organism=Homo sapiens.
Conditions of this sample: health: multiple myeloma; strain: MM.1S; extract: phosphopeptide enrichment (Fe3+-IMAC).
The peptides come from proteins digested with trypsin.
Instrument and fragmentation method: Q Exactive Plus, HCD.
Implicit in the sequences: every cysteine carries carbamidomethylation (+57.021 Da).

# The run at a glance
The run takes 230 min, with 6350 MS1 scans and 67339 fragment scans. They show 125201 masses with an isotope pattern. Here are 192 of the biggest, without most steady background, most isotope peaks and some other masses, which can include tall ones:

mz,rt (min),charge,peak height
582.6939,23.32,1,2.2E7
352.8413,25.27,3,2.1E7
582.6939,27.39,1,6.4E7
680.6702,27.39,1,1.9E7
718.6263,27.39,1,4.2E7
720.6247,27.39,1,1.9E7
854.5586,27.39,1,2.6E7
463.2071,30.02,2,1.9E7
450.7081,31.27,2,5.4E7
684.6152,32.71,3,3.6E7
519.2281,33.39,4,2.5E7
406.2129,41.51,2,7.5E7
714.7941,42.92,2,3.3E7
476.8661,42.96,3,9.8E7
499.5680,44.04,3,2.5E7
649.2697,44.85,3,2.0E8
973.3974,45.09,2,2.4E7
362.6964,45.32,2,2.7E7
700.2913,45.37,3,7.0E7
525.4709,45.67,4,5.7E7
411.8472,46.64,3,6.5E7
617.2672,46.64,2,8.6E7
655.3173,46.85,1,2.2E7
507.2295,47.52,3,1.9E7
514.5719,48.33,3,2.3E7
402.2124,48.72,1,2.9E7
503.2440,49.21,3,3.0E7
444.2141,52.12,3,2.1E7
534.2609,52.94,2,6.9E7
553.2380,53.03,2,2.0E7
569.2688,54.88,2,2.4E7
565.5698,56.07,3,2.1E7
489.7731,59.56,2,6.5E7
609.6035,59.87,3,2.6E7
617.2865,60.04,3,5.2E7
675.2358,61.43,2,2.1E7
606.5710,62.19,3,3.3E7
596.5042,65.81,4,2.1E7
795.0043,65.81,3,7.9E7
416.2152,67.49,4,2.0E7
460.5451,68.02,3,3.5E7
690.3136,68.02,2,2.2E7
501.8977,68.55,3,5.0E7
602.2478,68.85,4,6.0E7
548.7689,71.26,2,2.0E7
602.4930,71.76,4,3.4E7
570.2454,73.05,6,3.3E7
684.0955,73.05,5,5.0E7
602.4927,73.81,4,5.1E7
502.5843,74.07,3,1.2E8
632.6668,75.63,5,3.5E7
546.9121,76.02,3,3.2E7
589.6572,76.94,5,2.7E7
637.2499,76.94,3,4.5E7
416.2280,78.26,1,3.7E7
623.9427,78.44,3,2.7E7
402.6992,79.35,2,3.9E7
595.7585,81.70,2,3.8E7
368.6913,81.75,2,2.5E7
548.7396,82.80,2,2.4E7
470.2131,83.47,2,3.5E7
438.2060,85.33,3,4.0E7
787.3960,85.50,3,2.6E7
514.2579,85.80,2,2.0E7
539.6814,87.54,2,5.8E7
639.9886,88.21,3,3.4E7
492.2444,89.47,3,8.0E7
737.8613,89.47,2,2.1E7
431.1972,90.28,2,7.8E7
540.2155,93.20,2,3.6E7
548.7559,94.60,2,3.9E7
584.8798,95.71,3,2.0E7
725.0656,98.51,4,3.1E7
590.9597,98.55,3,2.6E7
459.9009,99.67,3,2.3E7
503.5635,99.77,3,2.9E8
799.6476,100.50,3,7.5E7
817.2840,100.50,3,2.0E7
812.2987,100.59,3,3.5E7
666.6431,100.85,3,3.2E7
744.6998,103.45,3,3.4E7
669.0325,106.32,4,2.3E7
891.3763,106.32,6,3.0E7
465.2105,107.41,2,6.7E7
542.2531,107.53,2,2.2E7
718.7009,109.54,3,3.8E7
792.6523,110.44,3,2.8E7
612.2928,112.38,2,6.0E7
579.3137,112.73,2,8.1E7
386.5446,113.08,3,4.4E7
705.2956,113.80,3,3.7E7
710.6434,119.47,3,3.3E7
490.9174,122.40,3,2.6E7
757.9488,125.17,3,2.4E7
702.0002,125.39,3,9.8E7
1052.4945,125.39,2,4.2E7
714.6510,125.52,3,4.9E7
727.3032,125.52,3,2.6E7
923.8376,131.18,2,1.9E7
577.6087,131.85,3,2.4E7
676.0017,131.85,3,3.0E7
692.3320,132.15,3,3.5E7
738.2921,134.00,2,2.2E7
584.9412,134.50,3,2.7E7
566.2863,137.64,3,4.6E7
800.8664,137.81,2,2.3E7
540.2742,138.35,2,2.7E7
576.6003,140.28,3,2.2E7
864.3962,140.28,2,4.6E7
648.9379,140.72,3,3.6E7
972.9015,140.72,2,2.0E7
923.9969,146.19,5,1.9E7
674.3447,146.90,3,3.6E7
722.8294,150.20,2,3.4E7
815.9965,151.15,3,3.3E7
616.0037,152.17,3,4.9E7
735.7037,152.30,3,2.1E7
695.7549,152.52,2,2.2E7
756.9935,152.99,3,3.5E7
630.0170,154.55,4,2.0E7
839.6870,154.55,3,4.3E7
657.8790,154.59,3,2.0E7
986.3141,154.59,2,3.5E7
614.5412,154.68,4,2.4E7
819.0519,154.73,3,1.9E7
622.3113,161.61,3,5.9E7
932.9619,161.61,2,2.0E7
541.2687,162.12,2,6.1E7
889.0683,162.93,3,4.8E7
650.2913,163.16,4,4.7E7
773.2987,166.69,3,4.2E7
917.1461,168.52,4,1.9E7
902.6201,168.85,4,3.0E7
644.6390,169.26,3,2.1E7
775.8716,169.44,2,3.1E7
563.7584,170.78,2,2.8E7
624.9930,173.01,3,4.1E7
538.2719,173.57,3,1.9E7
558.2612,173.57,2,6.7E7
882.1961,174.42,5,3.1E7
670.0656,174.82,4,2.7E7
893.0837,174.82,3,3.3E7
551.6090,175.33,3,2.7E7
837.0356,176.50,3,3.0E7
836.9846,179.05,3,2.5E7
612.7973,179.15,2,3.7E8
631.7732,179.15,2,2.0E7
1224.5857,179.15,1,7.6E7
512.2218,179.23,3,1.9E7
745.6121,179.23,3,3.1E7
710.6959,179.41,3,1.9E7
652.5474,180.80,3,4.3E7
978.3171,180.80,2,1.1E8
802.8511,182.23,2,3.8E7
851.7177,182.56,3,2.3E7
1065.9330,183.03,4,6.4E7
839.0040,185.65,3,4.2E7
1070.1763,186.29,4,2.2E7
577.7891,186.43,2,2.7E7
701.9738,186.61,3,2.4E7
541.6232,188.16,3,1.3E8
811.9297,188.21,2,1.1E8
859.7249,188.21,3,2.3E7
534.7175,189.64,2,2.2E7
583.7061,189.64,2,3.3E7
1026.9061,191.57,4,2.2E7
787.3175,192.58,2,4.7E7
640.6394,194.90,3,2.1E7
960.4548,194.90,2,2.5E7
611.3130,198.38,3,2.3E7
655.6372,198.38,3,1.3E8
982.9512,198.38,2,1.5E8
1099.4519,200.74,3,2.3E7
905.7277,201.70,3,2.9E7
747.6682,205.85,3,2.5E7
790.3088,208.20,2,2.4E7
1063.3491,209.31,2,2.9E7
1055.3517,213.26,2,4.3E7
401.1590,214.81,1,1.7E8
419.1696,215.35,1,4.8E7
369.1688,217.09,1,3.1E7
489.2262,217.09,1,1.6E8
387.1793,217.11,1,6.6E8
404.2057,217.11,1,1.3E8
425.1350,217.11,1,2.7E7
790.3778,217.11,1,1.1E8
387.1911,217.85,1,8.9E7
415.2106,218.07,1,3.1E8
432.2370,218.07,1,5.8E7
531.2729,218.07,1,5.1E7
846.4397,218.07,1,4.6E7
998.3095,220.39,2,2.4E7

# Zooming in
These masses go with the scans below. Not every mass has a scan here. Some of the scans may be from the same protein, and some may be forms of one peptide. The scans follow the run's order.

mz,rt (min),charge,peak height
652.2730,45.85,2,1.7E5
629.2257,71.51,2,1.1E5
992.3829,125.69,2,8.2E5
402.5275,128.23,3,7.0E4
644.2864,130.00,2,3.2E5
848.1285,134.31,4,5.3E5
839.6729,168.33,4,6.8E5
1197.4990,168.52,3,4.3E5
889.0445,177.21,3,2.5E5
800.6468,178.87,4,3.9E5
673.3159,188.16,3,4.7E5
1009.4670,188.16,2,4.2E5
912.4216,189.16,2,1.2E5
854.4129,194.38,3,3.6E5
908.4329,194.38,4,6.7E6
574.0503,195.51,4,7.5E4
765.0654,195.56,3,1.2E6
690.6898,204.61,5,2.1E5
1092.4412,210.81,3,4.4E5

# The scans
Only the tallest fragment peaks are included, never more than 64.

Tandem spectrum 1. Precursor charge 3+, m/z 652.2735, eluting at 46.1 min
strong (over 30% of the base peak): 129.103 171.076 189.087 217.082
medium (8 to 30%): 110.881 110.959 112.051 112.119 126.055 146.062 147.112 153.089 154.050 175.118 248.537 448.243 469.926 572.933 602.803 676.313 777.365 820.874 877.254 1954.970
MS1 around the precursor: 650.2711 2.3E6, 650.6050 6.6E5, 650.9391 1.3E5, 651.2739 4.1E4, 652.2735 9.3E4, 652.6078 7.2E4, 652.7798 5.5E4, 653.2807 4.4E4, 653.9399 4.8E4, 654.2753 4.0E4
Labelled peaks: no ion series assigned
Ranking: no confident match

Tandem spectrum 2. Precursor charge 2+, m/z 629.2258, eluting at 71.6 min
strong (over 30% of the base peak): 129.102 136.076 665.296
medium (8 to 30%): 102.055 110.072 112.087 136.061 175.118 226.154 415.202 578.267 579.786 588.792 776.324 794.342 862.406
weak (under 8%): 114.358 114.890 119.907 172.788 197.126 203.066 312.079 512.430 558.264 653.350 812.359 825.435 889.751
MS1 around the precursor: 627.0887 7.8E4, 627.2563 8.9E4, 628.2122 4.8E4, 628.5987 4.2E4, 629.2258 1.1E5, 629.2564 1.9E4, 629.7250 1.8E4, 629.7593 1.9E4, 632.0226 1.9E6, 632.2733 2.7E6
Labelled peaks: no ion series assigned
Ranking: no peptide assigned

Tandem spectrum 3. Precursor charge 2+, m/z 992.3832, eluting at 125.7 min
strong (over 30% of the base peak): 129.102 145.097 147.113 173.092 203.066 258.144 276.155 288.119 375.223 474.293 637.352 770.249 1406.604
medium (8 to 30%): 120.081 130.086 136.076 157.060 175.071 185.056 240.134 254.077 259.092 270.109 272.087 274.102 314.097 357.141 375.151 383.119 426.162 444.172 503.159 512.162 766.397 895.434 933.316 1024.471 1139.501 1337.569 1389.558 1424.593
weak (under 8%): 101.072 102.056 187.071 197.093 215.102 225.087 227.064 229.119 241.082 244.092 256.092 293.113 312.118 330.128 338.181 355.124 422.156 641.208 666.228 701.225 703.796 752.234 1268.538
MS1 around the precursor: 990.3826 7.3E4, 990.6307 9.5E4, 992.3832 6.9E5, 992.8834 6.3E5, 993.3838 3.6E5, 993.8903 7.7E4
Labelled peaks: y1 147.113 | y2 276.155 | y3 375.223 | y4 474.293 | y5 637.352 | y6 766.397 | y7 895.434 | y8 1024.471 | y9 1139.501 | y10 1268.538 | b2 173.092 | b3 288.119 | b4 375.151 | y1-H2O 129.102 | y1-NH3 130.086 | y2-H2O 258.144 | y11-H3PO4 1337.569 | y12-H3PO4 1424.593 | b3-H2O 270.109 | b4-H2O 357.141 | b5-H2O 444.172 | a2 145.097 | int SS-H2O 157.060 | int SS 175.071 | int DS-H2O 185.056 | int AD 187.071 | int DS 203.066 | int VE 229.119 | int EE-H2O 241.082 | int ADS-H2O 256.092 | int EE 259.092 | int ADS 274.102 | int EY 293.113 | int EEY 422.156 | int EDEE 503.159 | Imm-E 102.056 | Imm-Y 136.076
Ranking:
1. TADSSSS[Phospho]EDEEEYVVEK (prob. 0.80)
2. TADSSS[Phospho]SEDEEEYVVEK (prob. 0.10)
3. TADSS[Phospho]SSEDEEEYVVEK (prob. 0.05)

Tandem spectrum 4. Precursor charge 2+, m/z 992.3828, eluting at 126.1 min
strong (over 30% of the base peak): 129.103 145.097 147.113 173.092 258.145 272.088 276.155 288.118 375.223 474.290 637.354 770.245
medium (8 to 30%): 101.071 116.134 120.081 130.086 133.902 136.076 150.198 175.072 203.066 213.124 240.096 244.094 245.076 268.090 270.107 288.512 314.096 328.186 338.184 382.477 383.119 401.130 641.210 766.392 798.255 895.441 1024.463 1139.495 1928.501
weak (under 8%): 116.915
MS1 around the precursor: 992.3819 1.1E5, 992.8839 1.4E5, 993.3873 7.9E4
Labelled peaks: y1 147.113 | y2 276.155 | y3 375.223 | y4 474.290 | y5 637.354 | y6 766.392 | y7 895.441 | y9 1139.495 | b2 173.092 | b3 288.118 | y1-H2O 129.103 | y1-NH3 130.086 | y2-H2O 258.145 | b3-H2O 270.107 | a2 145.097 | int SS 175.072 | int DS 203.066 | int ED 245.076 | int VVE 328.186 | Imm-Y 136.076
Ranking:
1. TADSSS[Phospho]SEDEEEYVVEK (prob. 0.40)
2. TADSSSS[Phospho]EDEEEYVVEK (prob. 0.35)
3. TADSS[Phospho]SSEDEEEYVVEK (prob. 0.20)

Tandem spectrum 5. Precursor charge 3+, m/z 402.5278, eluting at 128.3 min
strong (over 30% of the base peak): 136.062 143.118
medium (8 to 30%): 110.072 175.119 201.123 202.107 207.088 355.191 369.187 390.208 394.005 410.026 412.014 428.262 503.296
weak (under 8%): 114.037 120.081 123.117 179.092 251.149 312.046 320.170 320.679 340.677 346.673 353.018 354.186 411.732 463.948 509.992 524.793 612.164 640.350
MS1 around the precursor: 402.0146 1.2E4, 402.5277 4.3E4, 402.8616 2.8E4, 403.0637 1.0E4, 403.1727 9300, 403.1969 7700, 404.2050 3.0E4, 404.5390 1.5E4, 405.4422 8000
Labelled peaks: y1 175.119 | y3 390.208 | y4 503.296 | y5 640.350 | y5++ 320.679 | y6-H3PO4++ 355.191 | y7-H3PO4++ 411.732 | a2 143.118 | Imm-H 110.072
Ranking:
1. GLDIS[Phospho]HISQR (prob. 0.99)

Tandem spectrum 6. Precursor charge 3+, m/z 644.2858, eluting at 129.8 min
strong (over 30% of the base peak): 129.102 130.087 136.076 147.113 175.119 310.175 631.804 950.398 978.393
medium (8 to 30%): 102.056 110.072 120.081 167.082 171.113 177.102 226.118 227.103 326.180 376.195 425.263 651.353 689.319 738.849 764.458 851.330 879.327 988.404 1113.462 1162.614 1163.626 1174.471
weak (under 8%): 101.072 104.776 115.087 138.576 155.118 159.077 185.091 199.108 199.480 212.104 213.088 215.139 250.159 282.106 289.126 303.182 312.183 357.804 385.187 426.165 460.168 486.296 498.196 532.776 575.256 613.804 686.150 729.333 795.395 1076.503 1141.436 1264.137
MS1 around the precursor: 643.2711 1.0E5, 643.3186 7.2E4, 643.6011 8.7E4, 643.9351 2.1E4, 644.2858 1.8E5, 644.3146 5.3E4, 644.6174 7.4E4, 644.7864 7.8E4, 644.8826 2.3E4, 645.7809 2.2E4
Labelled peaks: y1 175.119 | y4 376.195 | y10++ 575.256 | y11++ 631.804 | y12++ 689.319 | y13++ 738.849 | y14++ 795.395 | Imm-E 102.056
Ranking:
1. S[Phospho]SSLVDIREEETEGGSR (prob. 0.40)
2. SS[Phospho]SLVDIREEETEGGSR (prob. 0.25)
3. SSS[Phospho]LVDIREEETEGGSR (prob. 0.20)

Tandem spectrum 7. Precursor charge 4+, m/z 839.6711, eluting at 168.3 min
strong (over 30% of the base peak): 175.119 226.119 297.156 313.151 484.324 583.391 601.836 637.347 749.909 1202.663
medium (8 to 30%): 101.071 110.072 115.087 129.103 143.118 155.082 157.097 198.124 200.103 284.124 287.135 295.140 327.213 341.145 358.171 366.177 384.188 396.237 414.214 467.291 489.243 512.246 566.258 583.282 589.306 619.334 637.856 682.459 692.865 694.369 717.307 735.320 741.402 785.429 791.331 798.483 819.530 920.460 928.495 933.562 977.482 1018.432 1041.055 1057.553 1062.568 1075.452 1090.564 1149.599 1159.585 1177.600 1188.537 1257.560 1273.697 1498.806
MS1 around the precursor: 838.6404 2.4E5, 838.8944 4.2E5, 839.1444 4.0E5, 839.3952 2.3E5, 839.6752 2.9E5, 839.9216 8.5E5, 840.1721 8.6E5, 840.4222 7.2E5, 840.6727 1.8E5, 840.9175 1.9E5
Labelled peaks: y1 175.119 | y4 484.324 | y5 583.391 | y6 682.459 | y7 819.530 | y8 933.562 | y8++ 467.291 | y11 1202.663 | y11++ 601.836 | y12 1273.697 | y12++ 637.347 | y14 1498.806 | y14++ 749.909 | y15++ 785.429 | y18++ 928.495 | y18+++ 619.334 | y20++ 1041.055 | y20+++ 694.369 | b3 327.213 | b7 735.320 | b10 1018.432 | b11 1075.452 | b12 1188.537 | y13-NH3++ 692.865 | y14-NH3++ 741.402 | b4-H3PO4 396.237 | b7-H2O 717.307 | b10-H3PO4 920.460 | b11-H3PO4 977.482 | b11-H3PO4++ 489.243 | b12-H3PO4 1090.564 | b13-H3PO4 1177.600 | b13-H2O 1257.560 | b13-H3PO4++ 589.306 | int GP 155.082 | int PQ-CO 198.124 | int AQ 200.103 | int PQ 226.119 | int PGE 284.124 | int QSA 287.135 | int SPQ-H2O 295.140 | int QAP 297.156 | int SPQ 313.151 | int PGEG 341.145 | int SAQA 358.171 | int PQSA 384.188 | int PQSAQ 512.246 | int PQAPGD 566.258 | int PQSAQA 583.282 | Imm-Q 101.071 | Imm-H 110.072
Ranking:
1. RVAS[Phospho]GPSPGEGISPQSAQAPQAPGDNHVVPVLR (prob. 0.80)
2. RVASGPS[Phospho]PGEGISPQSAQAPQAPGDNHVVPVLR (prob. 0.20)

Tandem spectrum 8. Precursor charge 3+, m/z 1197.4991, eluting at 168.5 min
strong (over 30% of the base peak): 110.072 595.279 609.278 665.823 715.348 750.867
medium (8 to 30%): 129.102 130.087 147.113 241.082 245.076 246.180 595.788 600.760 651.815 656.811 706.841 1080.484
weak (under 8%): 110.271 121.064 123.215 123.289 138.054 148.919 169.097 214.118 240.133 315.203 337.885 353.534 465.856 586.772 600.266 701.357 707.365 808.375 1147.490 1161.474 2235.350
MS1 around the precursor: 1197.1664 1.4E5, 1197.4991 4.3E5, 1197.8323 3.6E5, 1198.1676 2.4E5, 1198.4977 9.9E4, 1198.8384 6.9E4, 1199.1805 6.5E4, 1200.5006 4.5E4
Labelled peaks: no ion series assigned
Ranking: none found

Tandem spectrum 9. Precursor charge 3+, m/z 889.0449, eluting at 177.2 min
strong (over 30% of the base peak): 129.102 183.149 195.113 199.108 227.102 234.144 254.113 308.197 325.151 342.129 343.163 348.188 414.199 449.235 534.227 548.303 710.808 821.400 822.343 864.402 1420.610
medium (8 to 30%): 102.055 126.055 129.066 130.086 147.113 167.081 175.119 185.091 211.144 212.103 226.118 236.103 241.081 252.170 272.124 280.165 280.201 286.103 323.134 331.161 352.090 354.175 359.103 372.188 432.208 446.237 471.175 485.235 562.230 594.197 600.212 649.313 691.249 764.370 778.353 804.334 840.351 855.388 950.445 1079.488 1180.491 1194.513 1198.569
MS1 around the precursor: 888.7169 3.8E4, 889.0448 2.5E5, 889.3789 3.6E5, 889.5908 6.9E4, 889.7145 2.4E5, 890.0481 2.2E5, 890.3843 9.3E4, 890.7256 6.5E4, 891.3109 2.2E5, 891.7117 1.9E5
Labelled peaks: y1 147.113 | y2 234.144 | y3 348.188 | y4 449.235 | y5 548.303 | y8 821.400 | y9 950.445 | y10 1079.488 | y11 1194.513 | y13 1420.610 | y13++ 710.808 | y16++ 864.402 | y1-H2O 129.102 | y1-NH3 130.086 | y3-NH3 331.161 | y4-NH3 432.208 | b3-H3PO4 359.103 | b8-H3PO4 840.351 | a1 102.055 | int PSS-H2O 254.113 | int PSS 272.124 | int PLP 308.197 | int PED 342.129 | int S[Phospho]PS 352.090 | int PEDE 471.175 | int PEDEE 600.212
Ranking:
1. ECS[Phospho]PSSPLPPLPEDEEGSEVTNSK (prob. 0.60)
2. ECSPSS[Phospho]PLPPLPEDEEGSEVTNSK (prob. 0.30)
3. ECSPS[Phospho]SPLPPLPEDEEGSEVTNSK (prob. 0.05)

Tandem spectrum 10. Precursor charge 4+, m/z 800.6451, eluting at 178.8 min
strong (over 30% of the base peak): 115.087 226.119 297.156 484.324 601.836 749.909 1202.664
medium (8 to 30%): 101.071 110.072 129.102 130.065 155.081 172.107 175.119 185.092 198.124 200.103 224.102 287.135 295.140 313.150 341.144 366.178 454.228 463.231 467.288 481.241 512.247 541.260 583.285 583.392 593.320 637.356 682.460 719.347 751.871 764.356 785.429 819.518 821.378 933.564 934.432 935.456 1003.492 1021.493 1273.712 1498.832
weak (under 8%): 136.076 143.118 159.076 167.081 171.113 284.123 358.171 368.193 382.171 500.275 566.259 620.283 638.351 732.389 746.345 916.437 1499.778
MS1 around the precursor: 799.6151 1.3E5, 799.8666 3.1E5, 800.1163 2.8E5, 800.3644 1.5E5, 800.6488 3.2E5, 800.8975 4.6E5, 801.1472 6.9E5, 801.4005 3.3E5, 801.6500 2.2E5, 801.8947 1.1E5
Labelled peaks: y1 175.119 | y4 484.324 | y5 583.392 | y6 682.460 | y7 819.518 | y8 933.564 | y8++ 467.288 | y11 1202.664 | y11++ 601.836 | y12 1273.712 | y12++ 637.356 | y14++ 749.909 | y14+++ 500.275 | y15++ 785.429 | b2 171.113 | y11-NH3++ 593.320 | b4-H3PO4 297.156 | b6-H3PO4 481.241 | b9-H3PO4 764.356 | b10-H3PO4 821.378 | b12-H3PO4 1021.493 | a2 143.118 | int GP 155.081 | int SA 159.076 | int PS-H2O 167.081 | int AQ-CO 172.107 | int PS 185.092 | int PQ-CO 198.124 | int AQ 200.103 | int PQ 226.119 | int PGE 284.123 | int QSA 287.135 | int SPQ-H2O 295.140 | int SPQ 313.150 | int PGEG 341.144 | int SAQA 358.171 | int AQAP 368.193 | int PGEGI 454.228 | int PQSAQ 512.247 | int PGEGIS 541.260 | int PQAPGD 566.259 | int PQSAQA 583.285 | int PGDNHV 620.283 | Imm-Q 101.071 | Imm-H 110.072
Ranking:
1. VAS[Phospho]GPSPGEGISPQSAQAPQAPGDNHVVPVLR (prob. 0.45)
2. VASGPS[Phospho]PGEGISPQSAQAPQAPGDNHVVPVLR (prob. 0.30)
3. VASGPSPGEGIS[Phospho]PQSAQAPQAPGDNHVVPVLR (prob. 0.15)
4. VASGPSPGEGISPQS[Phospho]AQAPQAPGDNHVVPVLR (prob. 0.05)

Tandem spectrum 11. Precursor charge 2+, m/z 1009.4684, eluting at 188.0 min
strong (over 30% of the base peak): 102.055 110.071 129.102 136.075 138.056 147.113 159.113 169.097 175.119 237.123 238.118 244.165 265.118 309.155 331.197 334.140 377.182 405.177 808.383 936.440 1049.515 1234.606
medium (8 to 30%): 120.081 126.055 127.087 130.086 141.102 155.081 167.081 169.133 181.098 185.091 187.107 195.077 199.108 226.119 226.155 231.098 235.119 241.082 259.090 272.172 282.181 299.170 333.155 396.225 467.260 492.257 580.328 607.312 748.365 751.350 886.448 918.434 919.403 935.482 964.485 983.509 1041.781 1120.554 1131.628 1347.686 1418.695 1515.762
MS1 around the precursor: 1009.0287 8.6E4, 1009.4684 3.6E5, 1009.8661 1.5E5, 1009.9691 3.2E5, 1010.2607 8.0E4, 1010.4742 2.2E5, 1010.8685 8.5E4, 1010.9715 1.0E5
Labelled peaks: y1 147.113 | y2 244.165 | y3 331.197 | y5 607.312 | y8 808.383 | y9 936.440 | y10 1049.515 | y11 1120.554 | y12 1234.606 | y13 1347.686 | b2 265.118 | y1-H2O 129.102 | y1-NH3 130.086 | y2-H2O 226.155 | y9-H2O 918.434 | b3-H3PO4 334.140 | b4-H3PO4 405.177 | a2 237.123 | int AP-CO 141.102 | int SP-H2O 167.081 | int AP 169.097 | int SP 185.091 | int PAI 282.181 | int AIN 299.170 | int PAIN 396.225 | int PAINA 467.260 | Imm-E 102.055 | Imm-F 120.081 | Imm-Y 136.075
Ranking:
1. TYS[Phospho]APAINAIQGGSFESPK (prob. 0.99)

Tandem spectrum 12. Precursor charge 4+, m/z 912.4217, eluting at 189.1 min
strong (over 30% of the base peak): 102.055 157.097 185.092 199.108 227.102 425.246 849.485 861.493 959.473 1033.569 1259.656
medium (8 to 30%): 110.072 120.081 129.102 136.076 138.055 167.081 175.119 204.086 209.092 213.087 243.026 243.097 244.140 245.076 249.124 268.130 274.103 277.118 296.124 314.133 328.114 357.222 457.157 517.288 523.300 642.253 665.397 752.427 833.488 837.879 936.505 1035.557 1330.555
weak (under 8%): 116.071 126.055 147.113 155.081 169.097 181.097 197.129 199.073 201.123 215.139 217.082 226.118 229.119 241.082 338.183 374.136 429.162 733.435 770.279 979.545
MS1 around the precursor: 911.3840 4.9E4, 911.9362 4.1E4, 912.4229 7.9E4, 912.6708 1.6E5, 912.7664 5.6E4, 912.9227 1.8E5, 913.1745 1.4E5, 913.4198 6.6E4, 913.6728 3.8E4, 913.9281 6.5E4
Labelled peaks: y1 175.119 | y2 338.183 | y5 665.397 | y6 752.427 | y7 849.485 | y7++ 425.246 | y8 936.505 | y9 1033.569 | y9++ 517.288 | y11 1259.656 | b2 244.140 | b3 357.222 | b8 959.473 | b5-H3PO4 523.300 | b7-H3PO4 733.435 | b8-H3PO4 861.493 | int PS-CO 157.097 | int PS-H2O 167.081 | int TP-H2O 181.097 | int PS 185.092 | int TL-H2O 197.129 | int SE-H2O 199.073 | int TP 199.108 | int PE-H2O 209.092 | int PD 213.087 | int TL 215.139 | int SE 217.082 | int QP 226.118 | int PE 227.102 | int DE 245.076 | int TPD-H2O 296.124 | int TPD 314.133 | int PDD 328.114 | int PEM[Oxidation] 374.136 | int TPDD 429.162 | int PDDE 457.157 | Imm-E 102.055 | Imm-Y 136.076
Ranking:
1. SRIPS[Phospho]PLQPEM[Oxidation]QGTPDDEPSEPEPSPSTLIYR (prob. 0.90)

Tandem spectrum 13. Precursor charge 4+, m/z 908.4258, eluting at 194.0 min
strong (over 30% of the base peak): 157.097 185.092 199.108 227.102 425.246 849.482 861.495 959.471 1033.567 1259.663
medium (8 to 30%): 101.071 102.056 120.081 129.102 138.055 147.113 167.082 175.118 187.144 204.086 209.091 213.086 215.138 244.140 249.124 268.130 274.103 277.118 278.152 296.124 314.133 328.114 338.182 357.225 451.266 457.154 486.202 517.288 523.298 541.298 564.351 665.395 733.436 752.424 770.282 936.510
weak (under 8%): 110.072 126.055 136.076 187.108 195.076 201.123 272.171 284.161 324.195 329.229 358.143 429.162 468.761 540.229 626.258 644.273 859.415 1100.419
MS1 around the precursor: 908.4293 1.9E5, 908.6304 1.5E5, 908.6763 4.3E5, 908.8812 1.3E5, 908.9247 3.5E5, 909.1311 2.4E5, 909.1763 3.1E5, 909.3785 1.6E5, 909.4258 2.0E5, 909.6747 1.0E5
Against scan 12, this peptide measures about 15.98 Da lighter. Shared peaks include that scan's y5, y6, y7, y7++, y8, y9, y9++ and y11.
Labelled peaks: y1 175.118 | y2 338.182 | y3 451.266 | y4 564.351 | y5 665.395 | y6 752.424 | y7 849.482 | y7++ 425.246 | y8 936.510 | y8++ 468.761 | y9 1033.567 | y9++ 517.288 | y11 1259.663 | b2 244.140 | b3 357.225 | b8 959.471 | y5-H2O++ 324.195 | b5-H3PO4 523.298 | b7-H3PO4 733.436 | b8-H3PO4 861.495 | a3 329.229 | int PS-CO 157.097 | int PS-H2O 167.082 | int PS 185.092 | int TL-CO 187.144 | int TP 199.108 | int PE-H2O 209.091 | int PD 213.086 | int TL 215.138 | int PE 227.102 | int TPD-H2O 296.124 | int TPD 314.133 | int PDD 328.114 | int PEM 358.143 | int TPDD 429.162 | int PDDE 457.154 | int QPEM 486.202 | int PSEPE 540.229 | int PEMQGT 644.273 | Imm-Q 101.071 | Imm-E 102.056 | Imm-Y 136.076
Ranking:
1. SRIPS[Phospho]PLQPEMQGTPDDEPSEPEPSPSTLIYR (prob. 0.90)

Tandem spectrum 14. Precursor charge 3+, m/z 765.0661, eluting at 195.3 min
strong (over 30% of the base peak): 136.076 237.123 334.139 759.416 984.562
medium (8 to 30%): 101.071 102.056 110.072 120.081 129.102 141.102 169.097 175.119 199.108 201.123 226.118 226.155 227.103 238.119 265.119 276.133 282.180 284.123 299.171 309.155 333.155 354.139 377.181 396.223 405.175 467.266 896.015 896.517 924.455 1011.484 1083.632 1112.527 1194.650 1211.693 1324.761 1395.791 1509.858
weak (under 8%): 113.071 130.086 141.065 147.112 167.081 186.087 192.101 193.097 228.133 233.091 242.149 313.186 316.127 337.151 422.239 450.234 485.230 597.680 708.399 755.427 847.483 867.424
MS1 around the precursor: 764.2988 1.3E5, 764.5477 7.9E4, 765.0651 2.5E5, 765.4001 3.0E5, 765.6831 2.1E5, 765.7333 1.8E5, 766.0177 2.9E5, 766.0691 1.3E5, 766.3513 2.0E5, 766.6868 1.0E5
Labelled peaks: y1 175.119 | y7 759.416 | y9 984.562 | y10 1083.632 | y11 1211.693 | y12 1324.761 | y13 1395.791 | y14 1509.858 | y14++ 755.427 | y16++ 847.483 | y17++ 896.015 | b2 265.119 | y11-NH3 1194.650 | b3-H3PO4 334.139 | b4-H3PO4 405.175 | b17-H2O++ 924.455 | a2 237.123 | int AP-CO 141.102 | int AP 169.097 | int NA 186.087 | int PK 226.155 | int IN 228.133 | int IQ 242.149 | int PAI 282.180 | int AIN 299.171 | int AIQ 313.186 | int PAIN 396.223 | Imm-Q 101.071 | Imm-F 120.081 | Imm-Y 136.076 | y17++ M+1 896.517
Ranking:
1. TYS[Phospho]APAINAIQVPKPFSGPVR (prob. 0.98)

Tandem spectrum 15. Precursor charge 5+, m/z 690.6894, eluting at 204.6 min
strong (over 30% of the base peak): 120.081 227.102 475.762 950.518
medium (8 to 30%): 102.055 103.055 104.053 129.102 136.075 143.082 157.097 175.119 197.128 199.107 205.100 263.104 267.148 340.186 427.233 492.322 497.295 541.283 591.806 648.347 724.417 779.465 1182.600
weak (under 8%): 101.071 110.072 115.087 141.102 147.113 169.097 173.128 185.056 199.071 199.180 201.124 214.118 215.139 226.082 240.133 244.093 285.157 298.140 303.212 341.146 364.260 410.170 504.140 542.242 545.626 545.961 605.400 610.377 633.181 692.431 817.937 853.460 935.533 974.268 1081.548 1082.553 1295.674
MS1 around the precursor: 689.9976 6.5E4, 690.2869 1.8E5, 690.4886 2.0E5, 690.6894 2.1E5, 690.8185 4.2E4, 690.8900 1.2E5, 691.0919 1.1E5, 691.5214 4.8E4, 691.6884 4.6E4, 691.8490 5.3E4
Labelled peaks: y1 175.119 | y2 303.212 | y4 497.295 | y5 610.377 | y6 724.417 | y7 853.460 | y7++ 427.233 | y7+++ 285.157 | y8 950.518 | y8++ 475.762 | y9 1081.548 | y9++ 541.283 | y10 1182.600 | y10++ 591.806 | y11 1295.674 | y11++ 648.347 | y14++ 817.937 | y14+++ 545.626 | b5-H3PO4 504.140 | b6-H3PO4 633.181 | int AP-CO 141.102 | int AP 169.097 | int IT-H2O 197.128 | int PE-CO 199.107 | int IT 215.139 | int EN-H2O 226.082 | int PE 227.102 | int EN 244.093 | int FD 263.104 | int APE 298.140 | int PEI 340.186 | int PEN 341.146 | int FFD 410.170 | Imm-E 102.055 | Imm-M 104.053 | Imm-H 110.072 | Imm-F 120.081 | y14+++ M+1 545.961 | y9 M+1 1082.553
Ranking:
1. GDM[Oxidation]S[Phospho]DEDDENEFFDAPEIITMPENLGHKR isolated at M+2 (prob. 0.85)
2. none of these (prob. 0.15)

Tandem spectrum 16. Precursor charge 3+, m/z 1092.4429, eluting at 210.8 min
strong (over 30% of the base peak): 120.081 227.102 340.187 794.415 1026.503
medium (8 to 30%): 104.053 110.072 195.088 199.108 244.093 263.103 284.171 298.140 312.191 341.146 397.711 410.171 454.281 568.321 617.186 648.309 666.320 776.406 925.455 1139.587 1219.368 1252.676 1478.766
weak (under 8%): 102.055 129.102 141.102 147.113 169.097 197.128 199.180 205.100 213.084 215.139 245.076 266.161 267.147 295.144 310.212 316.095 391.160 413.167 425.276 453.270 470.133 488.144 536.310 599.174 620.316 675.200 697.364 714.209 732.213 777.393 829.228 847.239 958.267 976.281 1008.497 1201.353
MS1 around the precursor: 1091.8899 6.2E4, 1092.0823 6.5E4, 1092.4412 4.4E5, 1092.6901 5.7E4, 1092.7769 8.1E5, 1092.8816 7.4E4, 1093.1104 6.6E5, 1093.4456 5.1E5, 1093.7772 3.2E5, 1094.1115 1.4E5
Labelled peaks: y1 147.113 | y2 284.171 | y4 454.281 | y5 568.321 | y6 697.364 | y7 794.415 | y7++ 397.711 | y8 925.455 | y9 1026.503 | y10 1139.587 | y11 1252.676 | y13 1478.766 | y1-H2O 129.102 | y2-H2O 266.161 | y2-NH3 267.147 | y7-H2O 776.406 | y7-NH3 777.393 | y9-H2O 1008.497 | b5-H3PO4 488.144 | b6-H3PO4 617.186 | b7-H3PO4 732.213 | b8-H3PO4 847.239 | b9-H3PO4 976.281 | b11-H3PO4 1219.368 | int AP-CO 141.102 | int AP 169.097 | int GH 195.088 | int IT-H2O 197.128 | int PE-CO 199.108 | int IT 215.139 | int PE 227.102 | int EN 244.093 | int DE 245.076 | int FD 263.103 | int FF 295.144 | int APE 298.140 | int PEI 340.187 | int PEN 341.146 | int NEF 391.160 | int FFD 410.171 | int DAPE 413.167 | int PEII 453.270 | int PENLGH 648.309 | Imm-E 102.055 | Imm-M 104.053 | Imm-H 110.072 | Imm-F 120.081
Ranking:
1. GDMS[Phospho]DEDDENEFFDAPEIITMPENLGHK (prob. 0.99)

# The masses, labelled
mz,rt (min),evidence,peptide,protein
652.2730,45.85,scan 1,unknown,-
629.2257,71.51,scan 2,unknown,-
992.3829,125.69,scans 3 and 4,TADSSSS[Phospho]EDEEEYVVEK (site uncertain),CBX5
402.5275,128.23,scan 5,GLDIS[Phospho]HISQR,NUP93
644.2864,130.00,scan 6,S[Phospho]SSLVDIREEETEGGSR (site uncertain),ALS2
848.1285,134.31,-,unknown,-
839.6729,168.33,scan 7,RVAS[Phospho]GPSPGEGISPQSAQAPQAPGDNHVVPVLR (site uncertain),MVP
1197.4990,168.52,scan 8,unknown,-
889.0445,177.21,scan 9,ECS[Phospho]PSSPLPPLPEDEEGSEVTNSK (site uncertain),LIN37
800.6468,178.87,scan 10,VAS[Phospho]GPSPGEGISPQSAQAPQAPGDNHVVPVLR (site uncertain),MVP
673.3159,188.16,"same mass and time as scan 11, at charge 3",TYS[Phospho]APAINAIQGGSFESPK,OSBPL3
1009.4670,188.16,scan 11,TYS[Phospho]APAINAIQGGSFESPK,OSBPL3
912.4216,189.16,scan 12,SRIPS[Phospho]PLQPEM[Oxidation]QGTPDDEPSEPEPSPSTLIYR,LIN37
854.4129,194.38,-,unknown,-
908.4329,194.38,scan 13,SRIPS[Phospho]PLQPEMQGTPDDEPSEPEPSPSTLIYR,LIN37
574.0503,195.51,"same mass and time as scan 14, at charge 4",TYS[Phospho]APAINAIQVPKPFSGPVR,a variant or close relative of OSBPL3
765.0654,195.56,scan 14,TYS[Phospho]APAINAIQVPKPFSGPVR,a variant or close relative of OSBPL3
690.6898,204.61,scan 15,GDM[Oxidation]S[Phospho]DEDDENEFFDAPEIITMPENLGHKR isolated at M+2,OSBP
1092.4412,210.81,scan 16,GDMS[Phospho]DEDDENEFFDAPEIITMPENLGHK,OSBP

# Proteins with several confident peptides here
- Scans 7 and 10: 2 peptides of Major vault protein (MVP, Q14764). These scans cover residues 861-893 of its 893 residues.
- Scans 9, 12 and 13: 2 peptides of Protein lin-37 homolog (LIN37, Q96GY3). These scans cover residues 133-156 and 178-209 of its 246 residues.
- Scans 11 and 14: 2 peptides of Oxysterol-binding protein-related protein 3 (OSBPL3, Q9H4L5) or of its close relatives.
- Scans 15 and 16: 2 peptides of Oxysterol-binding protein 1 (OSBP, P22059). These scans cover residues 348-376 of its 807 residues.